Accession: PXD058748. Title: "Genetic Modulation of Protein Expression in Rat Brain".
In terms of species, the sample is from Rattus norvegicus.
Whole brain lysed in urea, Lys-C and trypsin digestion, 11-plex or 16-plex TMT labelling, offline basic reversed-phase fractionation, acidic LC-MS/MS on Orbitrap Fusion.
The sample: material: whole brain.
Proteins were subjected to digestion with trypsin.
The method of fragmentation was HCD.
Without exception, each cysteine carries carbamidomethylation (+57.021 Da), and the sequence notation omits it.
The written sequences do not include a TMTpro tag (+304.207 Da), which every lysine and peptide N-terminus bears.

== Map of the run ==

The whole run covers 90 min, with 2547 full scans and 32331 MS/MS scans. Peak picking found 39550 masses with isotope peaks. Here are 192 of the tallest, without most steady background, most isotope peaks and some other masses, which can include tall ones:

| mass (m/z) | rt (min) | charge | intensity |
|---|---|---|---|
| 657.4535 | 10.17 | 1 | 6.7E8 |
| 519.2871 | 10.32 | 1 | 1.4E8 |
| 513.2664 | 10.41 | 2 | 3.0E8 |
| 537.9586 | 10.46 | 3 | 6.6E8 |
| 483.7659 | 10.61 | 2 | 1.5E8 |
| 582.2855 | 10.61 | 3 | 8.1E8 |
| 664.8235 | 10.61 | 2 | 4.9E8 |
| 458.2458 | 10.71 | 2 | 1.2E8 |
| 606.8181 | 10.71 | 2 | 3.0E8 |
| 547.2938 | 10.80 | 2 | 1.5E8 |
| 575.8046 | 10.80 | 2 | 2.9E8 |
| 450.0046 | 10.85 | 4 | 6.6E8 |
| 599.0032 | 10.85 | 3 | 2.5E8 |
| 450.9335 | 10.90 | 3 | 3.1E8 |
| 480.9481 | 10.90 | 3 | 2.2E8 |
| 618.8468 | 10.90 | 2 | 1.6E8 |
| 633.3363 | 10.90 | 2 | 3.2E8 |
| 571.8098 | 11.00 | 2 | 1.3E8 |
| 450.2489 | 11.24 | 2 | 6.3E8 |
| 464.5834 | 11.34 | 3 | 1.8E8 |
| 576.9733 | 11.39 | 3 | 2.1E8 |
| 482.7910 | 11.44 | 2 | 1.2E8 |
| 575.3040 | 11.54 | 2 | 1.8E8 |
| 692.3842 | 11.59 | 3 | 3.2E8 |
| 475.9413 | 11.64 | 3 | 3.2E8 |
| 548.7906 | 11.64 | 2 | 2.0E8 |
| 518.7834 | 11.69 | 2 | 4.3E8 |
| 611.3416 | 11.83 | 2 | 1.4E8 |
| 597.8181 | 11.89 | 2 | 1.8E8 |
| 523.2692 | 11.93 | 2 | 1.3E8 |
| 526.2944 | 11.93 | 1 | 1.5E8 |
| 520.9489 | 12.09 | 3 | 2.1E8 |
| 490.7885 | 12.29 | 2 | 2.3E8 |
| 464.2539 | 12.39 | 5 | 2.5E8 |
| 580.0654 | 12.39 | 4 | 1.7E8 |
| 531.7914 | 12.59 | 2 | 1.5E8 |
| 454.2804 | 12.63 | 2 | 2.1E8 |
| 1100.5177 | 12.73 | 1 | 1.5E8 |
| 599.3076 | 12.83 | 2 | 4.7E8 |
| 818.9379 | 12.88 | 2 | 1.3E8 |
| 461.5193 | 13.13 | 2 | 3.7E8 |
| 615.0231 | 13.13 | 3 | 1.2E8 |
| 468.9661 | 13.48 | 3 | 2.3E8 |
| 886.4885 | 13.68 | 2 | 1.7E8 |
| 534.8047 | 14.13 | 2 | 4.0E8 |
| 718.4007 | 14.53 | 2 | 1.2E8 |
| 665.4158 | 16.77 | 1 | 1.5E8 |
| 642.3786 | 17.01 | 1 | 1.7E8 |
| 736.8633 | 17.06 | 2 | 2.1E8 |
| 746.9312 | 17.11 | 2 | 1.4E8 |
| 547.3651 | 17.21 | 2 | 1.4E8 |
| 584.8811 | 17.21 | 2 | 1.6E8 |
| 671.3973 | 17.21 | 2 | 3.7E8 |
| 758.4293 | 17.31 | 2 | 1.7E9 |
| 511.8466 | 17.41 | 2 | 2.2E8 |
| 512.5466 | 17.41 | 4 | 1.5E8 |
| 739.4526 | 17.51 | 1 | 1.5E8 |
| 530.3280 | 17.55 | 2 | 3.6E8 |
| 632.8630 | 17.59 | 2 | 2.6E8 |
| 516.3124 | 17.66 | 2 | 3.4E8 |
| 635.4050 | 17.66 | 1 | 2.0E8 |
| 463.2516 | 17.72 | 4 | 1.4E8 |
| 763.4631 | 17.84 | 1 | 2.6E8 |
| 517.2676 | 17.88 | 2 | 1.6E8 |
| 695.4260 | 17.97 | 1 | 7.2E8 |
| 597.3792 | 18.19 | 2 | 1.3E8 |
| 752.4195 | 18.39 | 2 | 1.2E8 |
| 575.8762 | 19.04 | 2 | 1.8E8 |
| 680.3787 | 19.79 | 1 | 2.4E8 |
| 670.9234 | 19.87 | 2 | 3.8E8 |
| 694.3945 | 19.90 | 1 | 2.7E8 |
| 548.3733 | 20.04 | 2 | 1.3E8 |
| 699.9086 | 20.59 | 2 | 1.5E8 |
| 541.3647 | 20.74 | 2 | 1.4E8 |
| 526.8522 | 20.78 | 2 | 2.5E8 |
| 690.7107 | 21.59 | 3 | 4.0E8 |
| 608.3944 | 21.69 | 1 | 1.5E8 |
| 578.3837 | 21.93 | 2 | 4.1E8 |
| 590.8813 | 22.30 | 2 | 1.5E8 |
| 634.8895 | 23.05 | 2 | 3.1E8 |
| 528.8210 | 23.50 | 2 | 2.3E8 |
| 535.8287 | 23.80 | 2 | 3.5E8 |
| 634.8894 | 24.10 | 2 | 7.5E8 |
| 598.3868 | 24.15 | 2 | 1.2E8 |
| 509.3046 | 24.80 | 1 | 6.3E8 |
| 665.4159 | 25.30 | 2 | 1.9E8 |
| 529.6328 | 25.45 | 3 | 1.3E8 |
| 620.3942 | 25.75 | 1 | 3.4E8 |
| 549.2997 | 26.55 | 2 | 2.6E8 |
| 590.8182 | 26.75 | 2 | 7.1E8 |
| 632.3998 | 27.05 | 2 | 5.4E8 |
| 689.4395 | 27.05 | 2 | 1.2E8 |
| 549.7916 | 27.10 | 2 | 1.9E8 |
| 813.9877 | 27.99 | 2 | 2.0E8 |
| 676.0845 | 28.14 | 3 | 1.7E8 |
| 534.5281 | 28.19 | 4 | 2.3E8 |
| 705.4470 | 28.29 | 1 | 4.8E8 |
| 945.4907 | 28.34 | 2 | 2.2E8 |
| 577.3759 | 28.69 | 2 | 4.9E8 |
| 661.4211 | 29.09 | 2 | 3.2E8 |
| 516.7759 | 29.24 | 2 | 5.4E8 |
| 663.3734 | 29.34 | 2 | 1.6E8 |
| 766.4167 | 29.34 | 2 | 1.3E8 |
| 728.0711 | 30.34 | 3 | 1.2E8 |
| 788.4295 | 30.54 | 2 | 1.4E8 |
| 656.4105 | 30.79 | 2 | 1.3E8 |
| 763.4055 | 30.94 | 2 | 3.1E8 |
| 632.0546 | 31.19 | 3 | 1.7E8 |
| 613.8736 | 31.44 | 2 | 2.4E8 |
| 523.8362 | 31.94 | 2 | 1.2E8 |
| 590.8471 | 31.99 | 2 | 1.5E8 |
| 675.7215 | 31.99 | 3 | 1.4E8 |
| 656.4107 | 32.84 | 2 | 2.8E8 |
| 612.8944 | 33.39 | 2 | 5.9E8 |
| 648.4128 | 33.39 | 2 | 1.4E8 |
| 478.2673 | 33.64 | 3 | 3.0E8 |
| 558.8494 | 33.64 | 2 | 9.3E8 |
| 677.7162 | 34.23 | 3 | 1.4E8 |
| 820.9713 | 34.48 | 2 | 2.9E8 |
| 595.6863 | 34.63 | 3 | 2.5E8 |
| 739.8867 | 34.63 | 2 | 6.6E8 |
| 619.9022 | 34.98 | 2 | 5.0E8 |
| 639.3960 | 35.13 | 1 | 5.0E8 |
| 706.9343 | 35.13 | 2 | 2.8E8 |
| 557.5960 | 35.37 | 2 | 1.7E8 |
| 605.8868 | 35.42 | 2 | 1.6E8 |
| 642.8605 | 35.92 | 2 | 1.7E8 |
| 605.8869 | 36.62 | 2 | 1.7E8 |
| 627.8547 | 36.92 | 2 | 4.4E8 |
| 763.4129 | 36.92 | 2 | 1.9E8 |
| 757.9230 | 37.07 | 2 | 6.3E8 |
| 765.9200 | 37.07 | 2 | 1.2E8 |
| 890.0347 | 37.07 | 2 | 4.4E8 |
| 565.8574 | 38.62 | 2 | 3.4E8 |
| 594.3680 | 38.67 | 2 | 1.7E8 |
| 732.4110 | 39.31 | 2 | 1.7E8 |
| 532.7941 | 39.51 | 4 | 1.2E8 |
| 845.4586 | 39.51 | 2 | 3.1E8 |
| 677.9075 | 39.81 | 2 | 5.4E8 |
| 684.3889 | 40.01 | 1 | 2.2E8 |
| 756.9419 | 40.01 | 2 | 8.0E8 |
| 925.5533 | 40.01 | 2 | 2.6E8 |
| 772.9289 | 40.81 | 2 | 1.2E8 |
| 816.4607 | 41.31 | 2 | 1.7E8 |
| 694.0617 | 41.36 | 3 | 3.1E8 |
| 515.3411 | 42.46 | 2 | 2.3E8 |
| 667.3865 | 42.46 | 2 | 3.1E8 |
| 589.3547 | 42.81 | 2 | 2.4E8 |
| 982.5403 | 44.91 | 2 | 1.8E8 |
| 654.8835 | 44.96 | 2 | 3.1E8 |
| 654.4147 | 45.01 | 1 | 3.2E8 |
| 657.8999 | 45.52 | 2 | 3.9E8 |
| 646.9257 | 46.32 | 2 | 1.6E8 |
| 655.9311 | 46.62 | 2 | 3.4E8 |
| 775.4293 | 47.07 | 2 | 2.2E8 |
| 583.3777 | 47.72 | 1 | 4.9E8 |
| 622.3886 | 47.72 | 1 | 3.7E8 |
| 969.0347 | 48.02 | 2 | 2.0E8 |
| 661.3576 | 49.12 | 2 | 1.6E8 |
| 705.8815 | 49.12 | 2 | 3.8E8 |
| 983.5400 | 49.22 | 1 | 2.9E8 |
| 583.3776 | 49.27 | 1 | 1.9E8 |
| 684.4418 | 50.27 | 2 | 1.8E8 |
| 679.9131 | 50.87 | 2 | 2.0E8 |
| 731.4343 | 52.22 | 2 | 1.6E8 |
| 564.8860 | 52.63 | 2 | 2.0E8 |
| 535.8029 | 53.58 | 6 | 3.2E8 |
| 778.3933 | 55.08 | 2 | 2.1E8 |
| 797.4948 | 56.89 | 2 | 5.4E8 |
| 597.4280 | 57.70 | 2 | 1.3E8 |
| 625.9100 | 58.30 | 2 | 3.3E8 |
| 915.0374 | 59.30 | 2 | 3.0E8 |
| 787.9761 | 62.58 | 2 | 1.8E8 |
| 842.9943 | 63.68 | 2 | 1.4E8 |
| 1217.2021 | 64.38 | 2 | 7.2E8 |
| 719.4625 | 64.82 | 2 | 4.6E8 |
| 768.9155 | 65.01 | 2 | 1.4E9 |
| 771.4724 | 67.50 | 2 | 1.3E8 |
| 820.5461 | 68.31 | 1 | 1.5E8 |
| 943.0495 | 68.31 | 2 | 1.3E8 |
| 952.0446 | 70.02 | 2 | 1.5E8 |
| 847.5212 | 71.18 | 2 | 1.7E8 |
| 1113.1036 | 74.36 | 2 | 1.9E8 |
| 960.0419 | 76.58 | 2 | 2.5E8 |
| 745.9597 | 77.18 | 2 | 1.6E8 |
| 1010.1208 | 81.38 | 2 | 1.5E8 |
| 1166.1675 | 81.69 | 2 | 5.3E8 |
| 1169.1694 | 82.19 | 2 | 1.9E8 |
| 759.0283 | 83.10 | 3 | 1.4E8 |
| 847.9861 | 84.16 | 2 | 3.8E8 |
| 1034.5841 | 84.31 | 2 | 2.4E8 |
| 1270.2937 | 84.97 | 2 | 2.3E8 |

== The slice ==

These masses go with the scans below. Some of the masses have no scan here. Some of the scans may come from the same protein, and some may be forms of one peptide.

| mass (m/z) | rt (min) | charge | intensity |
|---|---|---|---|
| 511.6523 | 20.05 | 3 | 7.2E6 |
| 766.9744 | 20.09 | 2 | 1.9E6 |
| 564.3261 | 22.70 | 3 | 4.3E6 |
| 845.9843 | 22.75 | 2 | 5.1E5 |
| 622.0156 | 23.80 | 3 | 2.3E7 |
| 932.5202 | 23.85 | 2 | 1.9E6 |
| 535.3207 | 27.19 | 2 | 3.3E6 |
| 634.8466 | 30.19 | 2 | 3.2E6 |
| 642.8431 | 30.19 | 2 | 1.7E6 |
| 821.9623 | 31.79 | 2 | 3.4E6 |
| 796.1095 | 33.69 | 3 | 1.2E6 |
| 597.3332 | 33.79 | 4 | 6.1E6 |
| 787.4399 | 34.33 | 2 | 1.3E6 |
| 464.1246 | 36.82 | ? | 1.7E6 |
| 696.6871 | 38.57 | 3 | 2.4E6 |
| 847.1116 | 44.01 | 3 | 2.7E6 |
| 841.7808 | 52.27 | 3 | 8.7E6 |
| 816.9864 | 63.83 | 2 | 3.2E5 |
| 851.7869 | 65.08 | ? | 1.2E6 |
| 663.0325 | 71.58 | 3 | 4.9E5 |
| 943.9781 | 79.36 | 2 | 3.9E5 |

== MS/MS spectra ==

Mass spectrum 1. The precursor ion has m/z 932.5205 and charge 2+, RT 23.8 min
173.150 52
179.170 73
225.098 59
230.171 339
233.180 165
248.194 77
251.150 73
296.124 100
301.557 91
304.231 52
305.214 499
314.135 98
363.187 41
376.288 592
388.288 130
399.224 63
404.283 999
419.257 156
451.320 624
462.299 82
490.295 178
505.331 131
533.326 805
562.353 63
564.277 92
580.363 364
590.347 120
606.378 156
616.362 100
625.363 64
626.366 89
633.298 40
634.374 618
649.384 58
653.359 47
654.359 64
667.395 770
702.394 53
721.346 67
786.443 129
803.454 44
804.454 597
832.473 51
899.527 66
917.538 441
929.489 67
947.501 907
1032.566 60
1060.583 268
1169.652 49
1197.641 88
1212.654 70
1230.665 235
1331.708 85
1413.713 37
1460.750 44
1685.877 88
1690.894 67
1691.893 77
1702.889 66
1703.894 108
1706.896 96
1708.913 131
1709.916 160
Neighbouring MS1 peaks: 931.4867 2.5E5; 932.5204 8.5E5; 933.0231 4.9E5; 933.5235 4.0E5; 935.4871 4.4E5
Suggested sequence: VETPTDIHSEK 0.99
Protein: Ankyrin 2 (Ank2, A0A0G2KAS9)
Annotated peaks: 404.283: b1 | 947.501: b6 | 533.326: b2 | 667.395: y3 | 451.320: y1 | 634.374: b3 | 804.454: y4 | 376.288: a1 | 305.214: whole tag | 917.538: y5 | 580.363: y2 | 1060.583: b7 | 1230.665: y8 | 606.378: a3 | 505.331: a2 | 786.443: y4-H2O | 616.362: b3-H2O | 296.124: internal PTD-H2O | 314.135: internal PTD | 564.277: internal PTDIH | 1197.641: b8 | 1331.708: y9 | 251.150: internal IH | 1212.654: y8-H2O | 929.489: b6-H2O | 899.527: y5-H2O | 562.353: y2-H2O | 1032.566: y6 | 225.098: internal HS | 649.384: y3-H2O | 832.473: b5 | 1169.652: a8 | 1460.750: y10 | 1413.713: b10

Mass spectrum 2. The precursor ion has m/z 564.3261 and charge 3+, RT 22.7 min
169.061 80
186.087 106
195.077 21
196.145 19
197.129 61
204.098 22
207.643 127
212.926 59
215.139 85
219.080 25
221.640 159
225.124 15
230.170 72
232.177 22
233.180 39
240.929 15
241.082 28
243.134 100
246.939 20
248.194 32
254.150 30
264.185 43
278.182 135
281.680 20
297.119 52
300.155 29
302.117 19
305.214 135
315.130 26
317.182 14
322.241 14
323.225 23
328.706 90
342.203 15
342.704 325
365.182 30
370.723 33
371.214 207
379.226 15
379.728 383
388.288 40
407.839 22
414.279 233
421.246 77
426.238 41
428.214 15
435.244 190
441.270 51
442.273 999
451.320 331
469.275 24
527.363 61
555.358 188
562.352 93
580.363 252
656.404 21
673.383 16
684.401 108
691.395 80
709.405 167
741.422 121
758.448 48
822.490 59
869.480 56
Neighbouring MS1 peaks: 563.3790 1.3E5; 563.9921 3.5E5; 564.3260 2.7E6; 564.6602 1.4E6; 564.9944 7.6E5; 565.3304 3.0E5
Suggested sequence: HLEGQLEEK 0.99
Protein: PTPRF interacting protein alpha 2 (Ppfia2, A0A8I6AM56)
Annotated peaks: 442.273: b1 | 451.320: y1 | 342.704: b3^2 | 580.363: y2 | 414.279: a1 | 371.214: b4^2 | 435.244: b5^2 | 555.358: b2 | 709.405: y3 | 221.640: b1^2 | 278.182: b2^2 | 305.214: whole tag | 741.422: b4 | 684.401: b3 | 186.087: internal GQ | 243.134: internal LE | 562.352: y2-H2O | 215.139: internal LE-CO | 691.395: y3-H2O | 527.363: a2 | 822.490: y4 | 869.480: b5 | 297.119: internal EGQ-H2O | 426.238: b5-H2O^2 | 300.155: internal LEG | 315.130: internal EGQ | 656.404: a3 | 281.680: y2-H2O^2 | 225.124: internal LE-H2O | 428.214: internal LEGQ

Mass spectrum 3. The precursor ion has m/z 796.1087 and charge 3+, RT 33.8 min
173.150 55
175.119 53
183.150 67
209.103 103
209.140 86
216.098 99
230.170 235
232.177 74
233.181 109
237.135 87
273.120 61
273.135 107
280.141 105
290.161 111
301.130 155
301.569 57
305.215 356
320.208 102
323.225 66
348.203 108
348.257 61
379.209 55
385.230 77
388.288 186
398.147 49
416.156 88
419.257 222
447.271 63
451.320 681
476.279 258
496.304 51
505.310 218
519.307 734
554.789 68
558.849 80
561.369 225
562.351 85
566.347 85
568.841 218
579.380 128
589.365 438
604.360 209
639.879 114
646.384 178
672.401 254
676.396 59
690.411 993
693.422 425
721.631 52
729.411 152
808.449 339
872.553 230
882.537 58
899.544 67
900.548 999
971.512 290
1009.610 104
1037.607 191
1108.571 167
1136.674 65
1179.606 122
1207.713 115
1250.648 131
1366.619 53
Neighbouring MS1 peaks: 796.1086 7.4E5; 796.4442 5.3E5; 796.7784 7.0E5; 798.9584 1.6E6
Suggested sequence: NGLTPLHVAAHYDNQK 0.99
Protein: Ankyrin 2 (Ank2, A0A0G2KAS9)
Annotated peaks: 900.548: b6 | 690.411: b4 | 519.307: b7^2 | 451.320: y1 | 589.365: b3 | 693.422: y3 | 305.215: whole tag | 808.449: y4 | 971.512: y5 | 476.279: b2 | 672.401: b4-H2O | 872.553: a6 | 561.369: a3 | 419.257: b1 | 568.841: b8^2 | 604.360: b9^2 | 1037.607: b7 | 1108.571: y6 | 301.130: internal HY | 1250.648: y8 | 579.380: y2 | 1179.606: y7 | 1207.713: b9 | 639.879: b10^2 | 348.203: internal PLH | 273.135: internal HY-CO | 280.141: internal AAH | 1009.610: a7 | 209.103: internal AH | 416.156: internal HYD | 237.135: internal HV | 209.140: internal HV-CO | 562.351: y2-NH3 | 554.789: y6^2 | 1136.674: b8 | 447.271: internal PLHV | 676.396: y3-NH3 | 882.537: b6-H2O | 379.209: internal HVAA

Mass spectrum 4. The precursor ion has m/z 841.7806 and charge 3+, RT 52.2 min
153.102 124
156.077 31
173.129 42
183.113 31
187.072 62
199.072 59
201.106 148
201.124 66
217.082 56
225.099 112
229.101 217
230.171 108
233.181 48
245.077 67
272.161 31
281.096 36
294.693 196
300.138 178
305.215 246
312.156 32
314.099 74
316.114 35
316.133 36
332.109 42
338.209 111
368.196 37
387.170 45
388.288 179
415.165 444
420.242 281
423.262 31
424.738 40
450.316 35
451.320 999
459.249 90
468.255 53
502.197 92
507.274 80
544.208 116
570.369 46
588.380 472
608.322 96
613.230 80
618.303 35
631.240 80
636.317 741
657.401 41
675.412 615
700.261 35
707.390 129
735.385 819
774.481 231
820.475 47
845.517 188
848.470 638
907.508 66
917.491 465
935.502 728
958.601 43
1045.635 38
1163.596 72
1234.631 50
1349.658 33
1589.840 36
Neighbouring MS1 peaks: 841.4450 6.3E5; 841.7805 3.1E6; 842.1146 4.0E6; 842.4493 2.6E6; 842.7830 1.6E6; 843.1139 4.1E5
Suggested sequence: DSEVLSPMADESLAVSHK 0.99
Protein: Ankyrin 2 (Ank2, A0A0G2KAS9)
Annotated peaks: 451.320: y1 | 735.385: b4 | 636.317: b3 | 935.502: b6 | 848.470: b5 | 675.412: y3 | 588.380: y2 | 917.491: b6-H2O | 415.165: internal PMAD | 420.242: b1 | 305.215: whole tag | 774.481: y4 | 229.101: internal PM | 294.693: y2^2 | 845.517: y5 | 300.138: internal PMA | 201.106: internal PM-CO | 707.390: a4 | 544.208: internal PMADE | 225.099: internal SH | 338.209: y3^2 | 608.322: a3 | 631.240: internal PMADES | 507.274: b2 | 314.099: internal DES-H2O | 1163.596: b8 | 245.077: internal DE | 907.508: a6 | 201.124: internal LS | 187.072: internal AD | 199.072: internal SE-H2O | 217.082: internal SE | 1234.631: b9 | 820.475: a5 | 570.369: y2-H2O | 387.170: internal SPMA | 958.601: y6 | 173.129: internal LS-CO | 332.109: internal DES | 657.401: y3-H2O | 1045.635: y7 | 316.133: internal SPM | 316.114: internal ADE | 618.303: b3-H2O | 1349.658: b10 | 183.113: internal LS-H2O | 272.161: internal SLA | 423.262: y5^2

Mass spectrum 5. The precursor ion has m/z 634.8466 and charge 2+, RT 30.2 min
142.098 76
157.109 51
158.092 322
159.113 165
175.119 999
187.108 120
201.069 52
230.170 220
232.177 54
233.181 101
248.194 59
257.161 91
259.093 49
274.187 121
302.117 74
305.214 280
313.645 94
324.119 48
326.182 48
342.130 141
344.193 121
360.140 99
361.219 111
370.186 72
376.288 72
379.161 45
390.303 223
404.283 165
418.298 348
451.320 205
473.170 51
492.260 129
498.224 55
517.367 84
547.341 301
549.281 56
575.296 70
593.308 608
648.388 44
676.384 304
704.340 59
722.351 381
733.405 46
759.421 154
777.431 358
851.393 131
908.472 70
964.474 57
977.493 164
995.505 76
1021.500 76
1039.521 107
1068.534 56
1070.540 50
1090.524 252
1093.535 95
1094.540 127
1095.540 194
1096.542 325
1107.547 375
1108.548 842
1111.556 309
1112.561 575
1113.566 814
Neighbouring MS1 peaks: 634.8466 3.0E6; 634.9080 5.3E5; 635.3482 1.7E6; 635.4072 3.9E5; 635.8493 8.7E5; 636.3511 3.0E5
Suggested sequence: IEETMSVR 0.99
Protein: Ankyrin 2 (Ank2, A0A0G2KAS9)
Annotated peaks: 175.119: y1 | 593.308: y5 | 722.351: y6 | 777.431: b4 | 418.298: b1 | 158.092: y1-NH3 | 676.384: b3 | 547.341: b2 | 305.214: whole tag | 390.303: a1 | 159.113: internal SV-CO | 977.493: b6-H2O | 759.421: b4-H2O | 342.130: internal EET-H2O | 851.393: y7 | 492.260: y4 | 344.193: y3-NH3 | 274.187: y2 | 187.108: internal SV | 361.219: y3 | 360.140: internal EET | 257.161: y2-NH3 | 995.505: b6 | 908.472: b5 | 575.296: y5-H2O | 704.340: y6-H2O | 157.109: y1-H2O | 259.093: internal EE | 648.388: a3

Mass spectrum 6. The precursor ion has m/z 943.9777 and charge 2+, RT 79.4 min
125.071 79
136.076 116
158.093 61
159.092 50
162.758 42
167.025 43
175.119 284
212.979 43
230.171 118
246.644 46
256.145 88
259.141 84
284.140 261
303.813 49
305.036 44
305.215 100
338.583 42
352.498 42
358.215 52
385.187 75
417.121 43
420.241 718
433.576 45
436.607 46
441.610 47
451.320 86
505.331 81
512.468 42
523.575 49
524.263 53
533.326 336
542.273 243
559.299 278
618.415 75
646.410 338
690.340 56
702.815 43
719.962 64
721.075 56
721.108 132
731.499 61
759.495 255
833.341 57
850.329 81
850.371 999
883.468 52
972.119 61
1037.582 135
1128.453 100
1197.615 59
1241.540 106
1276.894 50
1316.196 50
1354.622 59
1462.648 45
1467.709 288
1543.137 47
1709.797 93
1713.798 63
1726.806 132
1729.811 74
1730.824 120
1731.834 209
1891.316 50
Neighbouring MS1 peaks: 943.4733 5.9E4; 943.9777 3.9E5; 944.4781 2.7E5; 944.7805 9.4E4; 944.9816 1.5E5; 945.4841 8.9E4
Suggested sequence: DLLLYDCMPWTR 0.99
Protein: Beta-2-syntrophin (Sntb2, D3ZMX6)
Annotated peaks: 850.371: y6 | 420.241: b1 | 646.410: b3 | 533.326: b2 | 1467.709: y11 | 175.119: y1 | 559.299: y4 | 284.140: internal PW | 759.495: b4 | 542.273: y4-NH3 | 1037.582: b6 | 136.076: Imm-Y | 1241.540: y9 | 1128.453: y8 | 305.215: whole tag | 256.145: internal PW-CO | 259.141: y2-NH3 | 505.331: a2 | 618.415: a3 | 385.187: internal PWT | 158.093: y1-NH3 | 731.499: a4 | 1354.622: y10 | 1197.615: b7 | 833.341: y6-NH3 | 690.340: y5 | 159.092: Imm-W

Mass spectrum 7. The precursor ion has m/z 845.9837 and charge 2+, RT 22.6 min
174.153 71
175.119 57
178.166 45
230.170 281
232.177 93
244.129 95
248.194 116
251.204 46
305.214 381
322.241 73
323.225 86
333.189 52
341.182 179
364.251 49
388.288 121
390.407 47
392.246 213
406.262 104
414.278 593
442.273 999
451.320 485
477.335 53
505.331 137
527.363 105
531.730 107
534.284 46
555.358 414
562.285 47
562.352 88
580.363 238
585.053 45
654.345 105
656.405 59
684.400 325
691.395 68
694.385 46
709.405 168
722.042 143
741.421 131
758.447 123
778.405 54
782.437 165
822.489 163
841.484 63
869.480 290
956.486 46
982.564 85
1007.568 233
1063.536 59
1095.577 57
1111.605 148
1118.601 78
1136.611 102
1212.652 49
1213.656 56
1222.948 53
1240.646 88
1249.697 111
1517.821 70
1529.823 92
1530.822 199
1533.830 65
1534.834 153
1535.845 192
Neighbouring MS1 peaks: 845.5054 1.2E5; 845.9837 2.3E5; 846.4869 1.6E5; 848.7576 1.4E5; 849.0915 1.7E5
The same neutral mass as scan 2, at another charge and at about the same time. Recurring here: scan 2's b2, b3, b4, b5, y1, y2, y3 and y4.
Suggested sequence: HLEGQLEEK 0.99
Protein: PTPRF interacting protein alpha 2 (Ppfia2, A0A8I6AM56)
Annotated peaks: 442.273: b1 | 414.278: a1 | 451.320: y1 | 555.358: b2 | 305.214: whole tag | 684.400: b3 | 869.480: b5 | 580.363: y2 | 1007.568: y6 | 709.405: y3 | 822.489: y4 | 1111.605: b7 | 741.421: b4 | 1249.697: y8 | 527.363: a2 | 1136.611: y7 | 562.352: y2-H2O | 1240.646: b8 | 982.564: b6 | 1118.601: y7-H2O | 691.395: y3-H2O | 841.484: a5 | 656.405: a3 | 1213.656: a8 13C | 1212.652: a8

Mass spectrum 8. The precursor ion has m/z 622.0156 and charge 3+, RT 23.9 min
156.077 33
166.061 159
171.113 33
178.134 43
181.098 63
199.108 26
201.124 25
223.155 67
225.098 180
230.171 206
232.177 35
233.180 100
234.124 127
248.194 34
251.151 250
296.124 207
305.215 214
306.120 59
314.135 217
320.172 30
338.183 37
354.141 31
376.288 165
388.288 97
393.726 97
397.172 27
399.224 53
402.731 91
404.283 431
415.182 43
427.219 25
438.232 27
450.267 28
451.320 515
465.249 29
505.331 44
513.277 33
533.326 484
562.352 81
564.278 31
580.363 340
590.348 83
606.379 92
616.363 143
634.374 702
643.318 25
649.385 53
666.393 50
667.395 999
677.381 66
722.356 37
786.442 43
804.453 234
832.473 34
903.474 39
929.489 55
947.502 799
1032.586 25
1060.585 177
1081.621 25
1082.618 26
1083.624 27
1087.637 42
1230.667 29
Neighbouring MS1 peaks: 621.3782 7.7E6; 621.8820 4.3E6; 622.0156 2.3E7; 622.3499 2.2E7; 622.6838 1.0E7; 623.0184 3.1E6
The same neutral mass as scan 1, in a different charge state and at about the same time. Shared peaks include scan 1's b5, b6, b7, y1, y2, y3, y4 and y8.
Suggested sequence: VETPTDIHSEK 0.99
Protein: Ankyrin 2 (Ank2, A0A0G2KAS9)
Annotated peaks: 667.395: y3 | 947.502: b6 | 634.374: b3 | 451.320: y1 | 533.326: b2 | 404.283: b1 | 580.363: y2 | 251.151: internal IH | 804.453: y4 | 314.135: internal PTD | 305.215: whole tag | 296.124: internal PTD-H2O | 225.098: internal HS | 1060.585: b7 | 376.288: a1 | 616.363: b3-H2O | 393.726: y4-H2O^2 | 606.379: a3 | 402.731: y4^2 | 562.352: y2-H2O | 223.155: internal IH-CO | 181.098: internal TP-H2O | 929.489: b6-H2O | 649.385: y3-H2O | 505.331: a2 | 786.442: y4-H2O | 415.182: internal TPTD | 338.183: internal IHS | 832.473: b5 | 171.113: internal TP-CO | 354.141: internal HSE | 564.278: internal PTDIH | 320.172: internal IHS-H2O | 1230.667: y8 | 450.267: y5-H2O^2 | 199.108: internal TP | 1032.586: a7 | 427.219: internal PTDI

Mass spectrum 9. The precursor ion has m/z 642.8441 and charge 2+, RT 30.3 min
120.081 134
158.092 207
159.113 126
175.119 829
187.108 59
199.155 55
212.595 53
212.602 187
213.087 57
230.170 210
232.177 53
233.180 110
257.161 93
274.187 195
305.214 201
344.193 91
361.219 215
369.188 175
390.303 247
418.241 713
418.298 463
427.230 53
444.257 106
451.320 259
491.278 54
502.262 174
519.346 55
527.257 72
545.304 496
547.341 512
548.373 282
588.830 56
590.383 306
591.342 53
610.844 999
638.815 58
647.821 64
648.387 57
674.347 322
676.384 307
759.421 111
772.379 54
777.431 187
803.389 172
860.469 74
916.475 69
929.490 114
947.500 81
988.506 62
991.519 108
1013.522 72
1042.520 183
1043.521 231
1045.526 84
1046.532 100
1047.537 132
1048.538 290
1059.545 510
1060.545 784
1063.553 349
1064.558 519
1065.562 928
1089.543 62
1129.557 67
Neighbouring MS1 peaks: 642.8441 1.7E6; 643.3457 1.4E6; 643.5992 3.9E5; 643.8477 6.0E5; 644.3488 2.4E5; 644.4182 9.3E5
Relative to scan 5, the neutral mass is about 16.00 Da heavier. The peaks in common include that scan's b1, b2, b3, b4, y1, y2 and y3.
Suggested sequence: IEETM[Oxidation]SVR 0.99
Protein: Ankyrin 2 (Ank2, A0A0G2KAS9)
Annotated peaks: 610.844: precursor-CH4SO^2 | 175.119: y1 | 547.341: b2 | 545.304: y5-CH4SO | 418.298: b1 | 674.347: y6-CH4SO | 676.384: b3 | 390.303: a1 | 361.219: y3 | 158.092: y1-NH3 | 305.214: whole tag | 274.187: y2 | 777.431: b4 | 803.389: y7-CH4SO | 759.421: b4-H2O | 444.257: y4-CH4SO | 257.161: y2-NH3 | 344.193: y3-NH3 | 947.500: b6-CH4SO | 860.469: b5-CH4SO | 648.387: a3 | 519.346: a2

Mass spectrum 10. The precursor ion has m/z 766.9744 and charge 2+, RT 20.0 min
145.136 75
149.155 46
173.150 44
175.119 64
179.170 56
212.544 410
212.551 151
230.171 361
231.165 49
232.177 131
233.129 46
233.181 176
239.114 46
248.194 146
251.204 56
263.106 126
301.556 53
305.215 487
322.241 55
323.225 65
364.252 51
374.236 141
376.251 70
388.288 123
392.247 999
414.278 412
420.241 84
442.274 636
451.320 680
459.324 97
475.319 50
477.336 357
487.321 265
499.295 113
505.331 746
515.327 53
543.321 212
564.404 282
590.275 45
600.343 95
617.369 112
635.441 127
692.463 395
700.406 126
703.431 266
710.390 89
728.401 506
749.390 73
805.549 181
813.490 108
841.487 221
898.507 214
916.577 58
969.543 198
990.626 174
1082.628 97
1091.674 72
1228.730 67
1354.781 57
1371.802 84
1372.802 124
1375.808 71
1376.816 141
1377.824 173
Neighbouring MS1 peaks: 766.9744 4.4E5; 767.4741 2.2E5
Suggested sequence: HTGQIGALK 0.99
Protein: Threonine--tRNA ligase, mitochondrial (Tars2, Q68FW7)
Annotated peaks: 451.320: y1 | 442.274: b1 | 728.401: b4 | 305.215: whole tag | 414.278: a1 | 692.463: y4 | 564.404: y2 | 841.487: b5 | 898.507: b6 | 543.321: b2 | 969.543: b7 | 805.549: y5 | 990.626: y7 | 635.441: y3 | 700.406: a4 | 813.490: a5 | 1082.628: b8 | 600.343: b3 | 710.390: b4-H2O | 1091.674: y8 | 916.577: y6-NH3 | 515.327: a2

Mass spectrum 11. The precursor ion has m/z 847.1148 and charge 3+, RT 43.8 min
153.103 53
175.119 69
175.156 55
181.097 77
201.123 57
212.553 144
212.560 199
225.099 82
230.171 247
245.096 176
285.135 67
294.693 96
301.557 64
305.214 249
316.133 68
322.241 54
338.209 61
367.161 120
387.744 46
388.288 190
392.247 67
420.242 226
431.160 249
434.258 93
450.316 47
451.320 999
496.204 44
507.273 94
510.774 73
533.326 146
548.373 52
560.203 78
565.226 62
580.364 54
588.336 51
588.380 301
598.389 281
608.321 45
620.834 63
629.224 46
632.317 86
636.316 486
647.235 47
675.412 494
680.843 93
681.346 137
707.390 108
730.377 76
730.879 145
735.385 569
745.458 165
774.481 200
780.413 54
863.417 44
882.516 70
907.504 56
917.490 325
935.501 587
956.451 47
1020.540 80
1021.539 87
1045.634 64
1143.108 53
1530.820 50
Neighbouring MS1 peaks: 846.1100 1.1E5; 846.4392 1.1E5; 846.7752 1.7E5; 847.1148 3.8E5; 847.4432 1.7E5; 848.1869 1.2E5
Against scan 4, this peptide measures about 16.00 Da heavier. Shared peaks include that scan's b6, y1, y2, y2^2, y3, y3^2, y4 and y7.
Suggested sequence: DSEVLSPM[Oxidation]ADESLAVSHK 0.99
Protein: Ankyrin 2 (Ank2, A0A0G2KAS9)
Annotated peaks: 451.320: y1 | 935.501: b6 | 735.385: b4 | 675.412: y3 | 636.316: b3 | 917.490: b6-H2O | 588.380: y2 | 431.160: internal PM[Oxidation]AD | 305.214: whole tag | 420.242: b1 | 774.481: y4 | 245.096: internal PM[Oxidation] | 707.390: a4 | 294.693: y2^2 | 507.273: b2 | 225.099: internal SH | 560.203: internal PM[Oxidation]ADE | 316.133: internal PM[Oxidation]A | 392.247: a1 | 1045.634: y7 | 338.209: y3^2 | 201.123: internal LS | 907.504: a6 | 647.235: internal PM[Oxidation]ADES | 387.744: y4^2 | 608.321: a3

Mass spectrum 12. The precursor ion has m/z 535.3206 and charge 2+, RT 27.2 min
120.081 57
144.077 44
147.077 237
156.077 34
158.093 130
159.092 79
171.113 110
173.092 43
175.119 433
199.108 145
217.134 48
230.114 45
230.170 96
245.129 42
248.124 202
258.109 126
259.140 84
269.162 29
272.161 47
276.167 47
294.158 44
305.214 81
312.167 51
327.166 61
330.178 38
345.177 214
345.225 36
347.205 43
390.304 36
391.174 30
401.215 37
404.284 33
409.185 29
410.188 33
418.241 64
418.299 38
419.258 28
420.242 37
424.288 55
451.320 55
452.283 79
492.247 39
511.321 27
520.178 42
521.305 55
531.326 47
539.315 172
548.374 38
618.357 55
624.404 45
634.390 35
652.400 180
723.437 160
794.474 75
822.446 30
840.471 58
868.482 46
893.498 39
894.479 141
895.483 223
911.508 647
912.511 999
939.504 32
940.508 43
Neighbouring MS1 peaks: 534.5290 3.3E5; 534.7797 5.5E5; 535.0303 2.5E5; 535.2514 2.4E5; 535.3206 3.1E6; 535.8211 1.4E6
Suggested sequence: FSLAATR 0.99
Protein: Tropomodulin-2 (Tmod2, P70566)
Annotated peaks: 175.119: y1 | 652.400: b3 | 539.315: b2 | 723.437: b4 | 158.093: y1-NH3 | 259.140: y2-NH3 | 305.214: whole tag | 452.283: b1 | 794.474: b5 | 418.241: y4 | 120.081: Imm-F | 618.357: y6 | 521.305: b2-H2O | 424.288: a1 | 531.326: y5 | 276.167: y2 | 272.161: internal SLA | 624.404: a3 | 347.205: y3 | 330.178: y3-NH3 | 401.215: y4-NH3 | 634.390: b3-H2O | 511.321: a2

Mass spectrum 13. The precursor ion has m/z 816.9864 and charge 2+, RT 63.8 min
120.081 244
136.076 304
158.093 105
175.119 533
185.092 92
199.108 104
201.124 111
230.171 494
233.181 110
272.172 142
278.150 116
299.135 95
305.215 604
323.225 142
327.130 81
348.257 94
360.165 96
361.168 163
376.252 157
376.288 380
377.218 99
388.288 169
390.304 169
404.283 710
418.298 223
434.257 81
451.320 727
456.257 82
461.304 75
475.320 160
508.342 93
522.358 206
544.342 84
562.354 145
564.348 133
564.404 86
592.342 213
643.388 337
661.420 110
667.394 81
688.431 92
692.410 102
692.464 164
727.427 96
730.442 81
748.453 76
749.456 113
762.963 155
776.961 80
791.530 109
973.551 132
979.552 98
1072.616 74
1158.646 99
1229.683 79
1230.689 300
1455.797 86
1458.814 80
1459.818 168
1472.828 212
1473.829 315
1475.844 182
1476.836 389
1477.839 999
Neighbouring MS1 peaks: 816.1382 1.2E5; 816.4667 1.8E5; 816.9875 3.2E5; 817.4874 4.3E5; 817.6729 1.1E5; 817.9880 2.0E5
Suggested sequence: VASVSLEGLNLAR 0.99
Protein: PTPRF interacting protein alpha 2 (Ppfia2, A0A8I6AM56)
Annotated peaks: 404.283: b1 | 305.215: whole tag | 175.119: y1 | 376.288: a1 | 643.388: y6 | 475.320: b2 | 562.354: b3 | 661.420: b4 | 158.093: y1-NH3 | 1158.646: y11 | 544.342: b3-H2O | 456.257: y4-NH3 | 730.442: b5-H2O | 434.257: y8-H2O^2 | 1229.683: y12 | 748.453: b5

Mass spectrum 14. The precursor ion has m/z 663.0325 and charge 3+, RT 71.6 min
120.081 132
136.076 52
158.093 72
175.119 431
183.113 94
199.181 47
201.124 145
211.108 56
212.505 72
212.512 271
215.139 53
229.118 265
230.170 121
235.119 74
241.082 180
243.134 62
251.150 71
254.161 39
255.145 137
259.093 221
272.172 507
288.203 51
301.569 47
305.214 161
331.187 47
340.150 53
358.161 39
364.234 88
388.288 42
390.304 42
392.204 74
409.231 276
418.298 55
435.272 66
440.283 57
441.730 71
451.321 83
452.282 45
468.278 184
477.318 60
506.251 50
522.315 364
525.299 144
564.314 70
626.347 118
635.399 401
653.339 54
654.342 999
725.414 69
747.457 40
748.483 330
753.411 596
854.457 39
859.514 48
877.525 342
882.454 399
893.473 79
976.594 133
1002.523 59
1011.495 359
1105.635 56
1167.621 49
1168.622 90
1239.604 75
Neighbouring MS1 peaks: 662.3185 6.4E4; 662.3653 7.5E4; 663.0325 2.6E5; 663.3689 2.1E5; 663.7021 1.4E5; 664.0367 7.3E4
Suggested sequence: YGEVEEVEILLHPR 0.99
Protein: [histone H3]-lysine(4) N-methyltransferase (Setd1a, A0A0G2K6T6)
Annotated peaks: 654.342: b3 | 753.411: b4 | 272.172: y2 | 175.119: y1 | 635.399: y5 | 882.454: b5 | 522.315: y4 | 1011.495: b6 | 877.525: y7 | 748.483: y6 | 409.231: y3 | 229.118: internal EV | 259.093: internal EE | 468.278: b1 | 241.082: internal EE-H2O | 305.214: whole tag | 201.124: internal EV-CO | 525.299: b2 | 255.145: y2-NH3 | 976.594: y8 | 626.347: a3 | 364.234: internal LLH | 1239.604: b8 | 392.204: y3-NH3 | 235.119: internal HP | 158.093: y1-NH3 | 251.150: internal LH | 725.414: a4 | 243.134: internal EI | 477.318: internal ILLH | 440.283: a1 | 211.108: internal EV-H2O | 1105.635: y9 | 340.150: internal EVE-H2O | 215.139: internal EI-CO | 136.076: Imm-Y | 859.514: y7-H2O | 358.161: internal EVE | 854.457: a5 | 254.161: y2-H2O

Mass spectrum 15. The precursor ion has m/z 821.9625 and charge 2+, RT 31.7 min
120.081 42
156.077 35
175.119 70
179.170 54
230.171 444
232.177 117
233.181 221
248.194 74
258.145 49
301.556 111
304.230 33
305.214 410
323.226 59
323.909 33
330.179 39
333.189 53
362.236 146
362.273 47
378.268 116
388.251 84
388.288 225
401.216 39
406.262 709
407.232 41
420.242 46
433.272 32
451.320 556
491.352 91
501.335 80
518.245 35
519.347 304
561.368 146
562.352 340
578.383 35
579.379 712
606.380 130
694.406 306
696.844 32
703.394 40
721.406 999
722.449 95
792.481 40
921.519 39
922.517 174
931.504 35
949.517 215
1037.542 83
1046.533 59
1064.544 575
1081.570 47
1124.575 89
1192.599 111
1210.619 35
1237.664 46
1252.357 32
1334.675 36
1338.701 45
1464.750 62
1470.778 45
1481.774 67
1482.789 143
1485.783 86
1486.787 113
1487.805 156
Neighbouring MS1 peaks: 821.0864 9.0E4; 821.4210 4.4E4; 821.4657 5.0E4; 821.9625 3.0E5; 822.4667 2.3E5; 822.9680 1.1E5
Suggested sequence: TLSDVEDQK 0.99
Protein: E3 ubiquitin-protein ligase UBR4 (Ubr4, Q2TL32)
Annotated peaks: 721.406: b4 | 579.379: y2 | 406.262: b1 | 1064.544: b7 | 451.320: y1 | 305.214: whole tag | 562.352: y2-NH3 | 694.406: y3 | 519.347: b2 | 949.517: b6 | 922.517: y5 | 561.368: y2-H2O | 606.380: b3 | 378.268: a1 | 1192.599: b8 | 491.352: a2 | 1124.575: y7 | 1037.542: y6 | 501.335: b2-H2O | 1046.533: b7-H2O | 1237.664: y8 | 703.394: b4-H2O | 921.519: a6 | 578.383: a3 | 931.504: b6-H2O

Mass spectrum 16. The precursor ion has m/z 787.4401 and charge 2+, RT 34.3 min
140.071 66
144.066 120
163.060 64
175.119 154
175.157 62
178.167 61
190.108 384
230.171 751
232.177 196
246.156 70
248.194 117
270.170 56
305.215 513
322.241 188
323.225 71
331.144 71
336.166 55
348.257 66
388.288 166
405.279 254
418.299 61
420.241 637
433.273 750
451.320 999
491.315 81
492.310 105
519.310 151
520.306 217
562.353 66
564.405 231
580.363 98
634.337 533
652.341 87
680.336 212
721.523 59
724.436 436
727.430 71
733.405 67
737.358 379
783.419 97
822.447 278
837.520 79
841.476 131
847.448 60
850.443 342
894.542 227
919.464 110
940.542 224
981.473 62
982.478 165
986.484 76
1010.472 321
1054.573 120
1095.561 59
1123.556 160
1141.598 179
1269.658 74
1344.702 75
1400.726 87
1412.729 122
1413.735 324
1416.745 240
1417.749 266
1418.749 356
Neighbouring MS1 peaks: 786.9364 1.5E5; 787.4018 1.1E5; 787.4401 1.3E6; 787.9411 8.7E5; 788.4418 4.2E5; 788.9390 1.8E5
Suggested sequence: QSCGLCLK 0.99
Protein: Plexin-A1 (Plxna1, A0A8I6AGW9)
Annotated peaks: 451.320: y1 | 433.273: b1 | 305.215: whole tag | 724.436: y3 | 737.358: b4 | 850.443: b5 | 1010.472: b6 | 822.447: a5 | 405.279: a1 | 564.405: y2 | 894.542: y5 | 520.306: b2 | 680.336: b3 | 1141.598: y7 | 982.478: a6 | 1123.556: b7 | 1054.573: y6 | 492.310: a2 | 652.341: a3 | 837.520: y4 | 331.144: internal CGL | 1095.561: a7

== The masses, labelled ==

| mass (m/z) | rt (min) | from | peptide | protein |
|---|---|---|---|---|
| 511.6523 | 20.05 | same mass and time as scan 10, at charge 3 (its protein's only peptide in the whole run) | HTGQIGALK | Tars2 (rests on one peptide) |
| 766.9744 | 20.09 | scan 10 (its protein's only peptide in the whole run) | HTGQIGALK | Tars2 (rests on one peptide) |
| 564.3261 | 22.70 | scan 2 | HLEGQLEEK | Ppfia2 |
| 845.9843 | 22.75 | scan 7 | HLEGQLEEK | Ppfia2 |
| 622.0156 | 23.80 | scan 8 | VETPTDIHSEK | Ank2 |
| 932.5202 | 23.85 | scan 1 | VETPTDIHSEK | Ank2 |
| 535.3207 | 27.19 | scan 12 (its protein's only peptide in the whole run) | FSLAATR | Tmod2 (rests on one peptide) |
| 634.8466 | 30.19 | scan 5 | IEETMSVR | Ank2 |
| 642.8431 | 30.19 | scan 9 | IEETM[Oxidation]SVR | Ank2 |
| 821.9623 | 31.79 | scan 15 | TLSDVEDQK | Ubr4 |
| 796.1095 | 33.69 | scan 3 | NGLTPLHVAAHYDNQK | Ank2 |
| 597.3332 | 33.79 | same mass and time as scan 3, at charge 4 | NGLTPLHVAAHYDNQK | Ank2 |
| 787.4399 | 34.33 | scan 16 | QSCGLCLK | Plxna1 |
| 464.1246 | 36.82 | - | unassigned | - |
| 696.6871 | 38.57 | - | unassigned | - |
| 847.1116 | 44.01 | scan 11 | DSEVLSPM[Oxidation]ADESLAVSHK | Ank2 |
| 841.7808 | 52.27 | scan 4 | DSEVLSPMADESLAVSHK | Ank2 |
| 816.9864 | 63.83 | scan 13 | VASVSLEGLNLAR | Ppfia2 |
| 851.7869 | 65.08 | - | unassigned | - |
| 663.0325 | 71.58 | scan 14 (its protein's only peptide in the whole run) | YGEVEEVEILLHPR | Setd1a (rests on one peptide) |
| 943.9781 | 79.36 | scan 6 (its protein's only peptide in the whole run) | DLLLYDCMPWTR | Sntb2 (rests on one peptide) |

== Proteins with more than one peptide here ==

- Scans 1, 3, 4, 5, 8, 9 and 11: 4 peptides of Ankyrin 2 (Ank2, A0A0G2KAS9). These scans cover residues 610-625, 1992-1999, 2284-2294 and 2429-2446 of its 4013 residues.
- Scans 2, 7 and 13: 2 peptides of PTPRF interacting protein alpha 2 (Ppfia2, A0A8I6AM56). These scans cover residues 440-448 and 689-701 of its 1261 residues.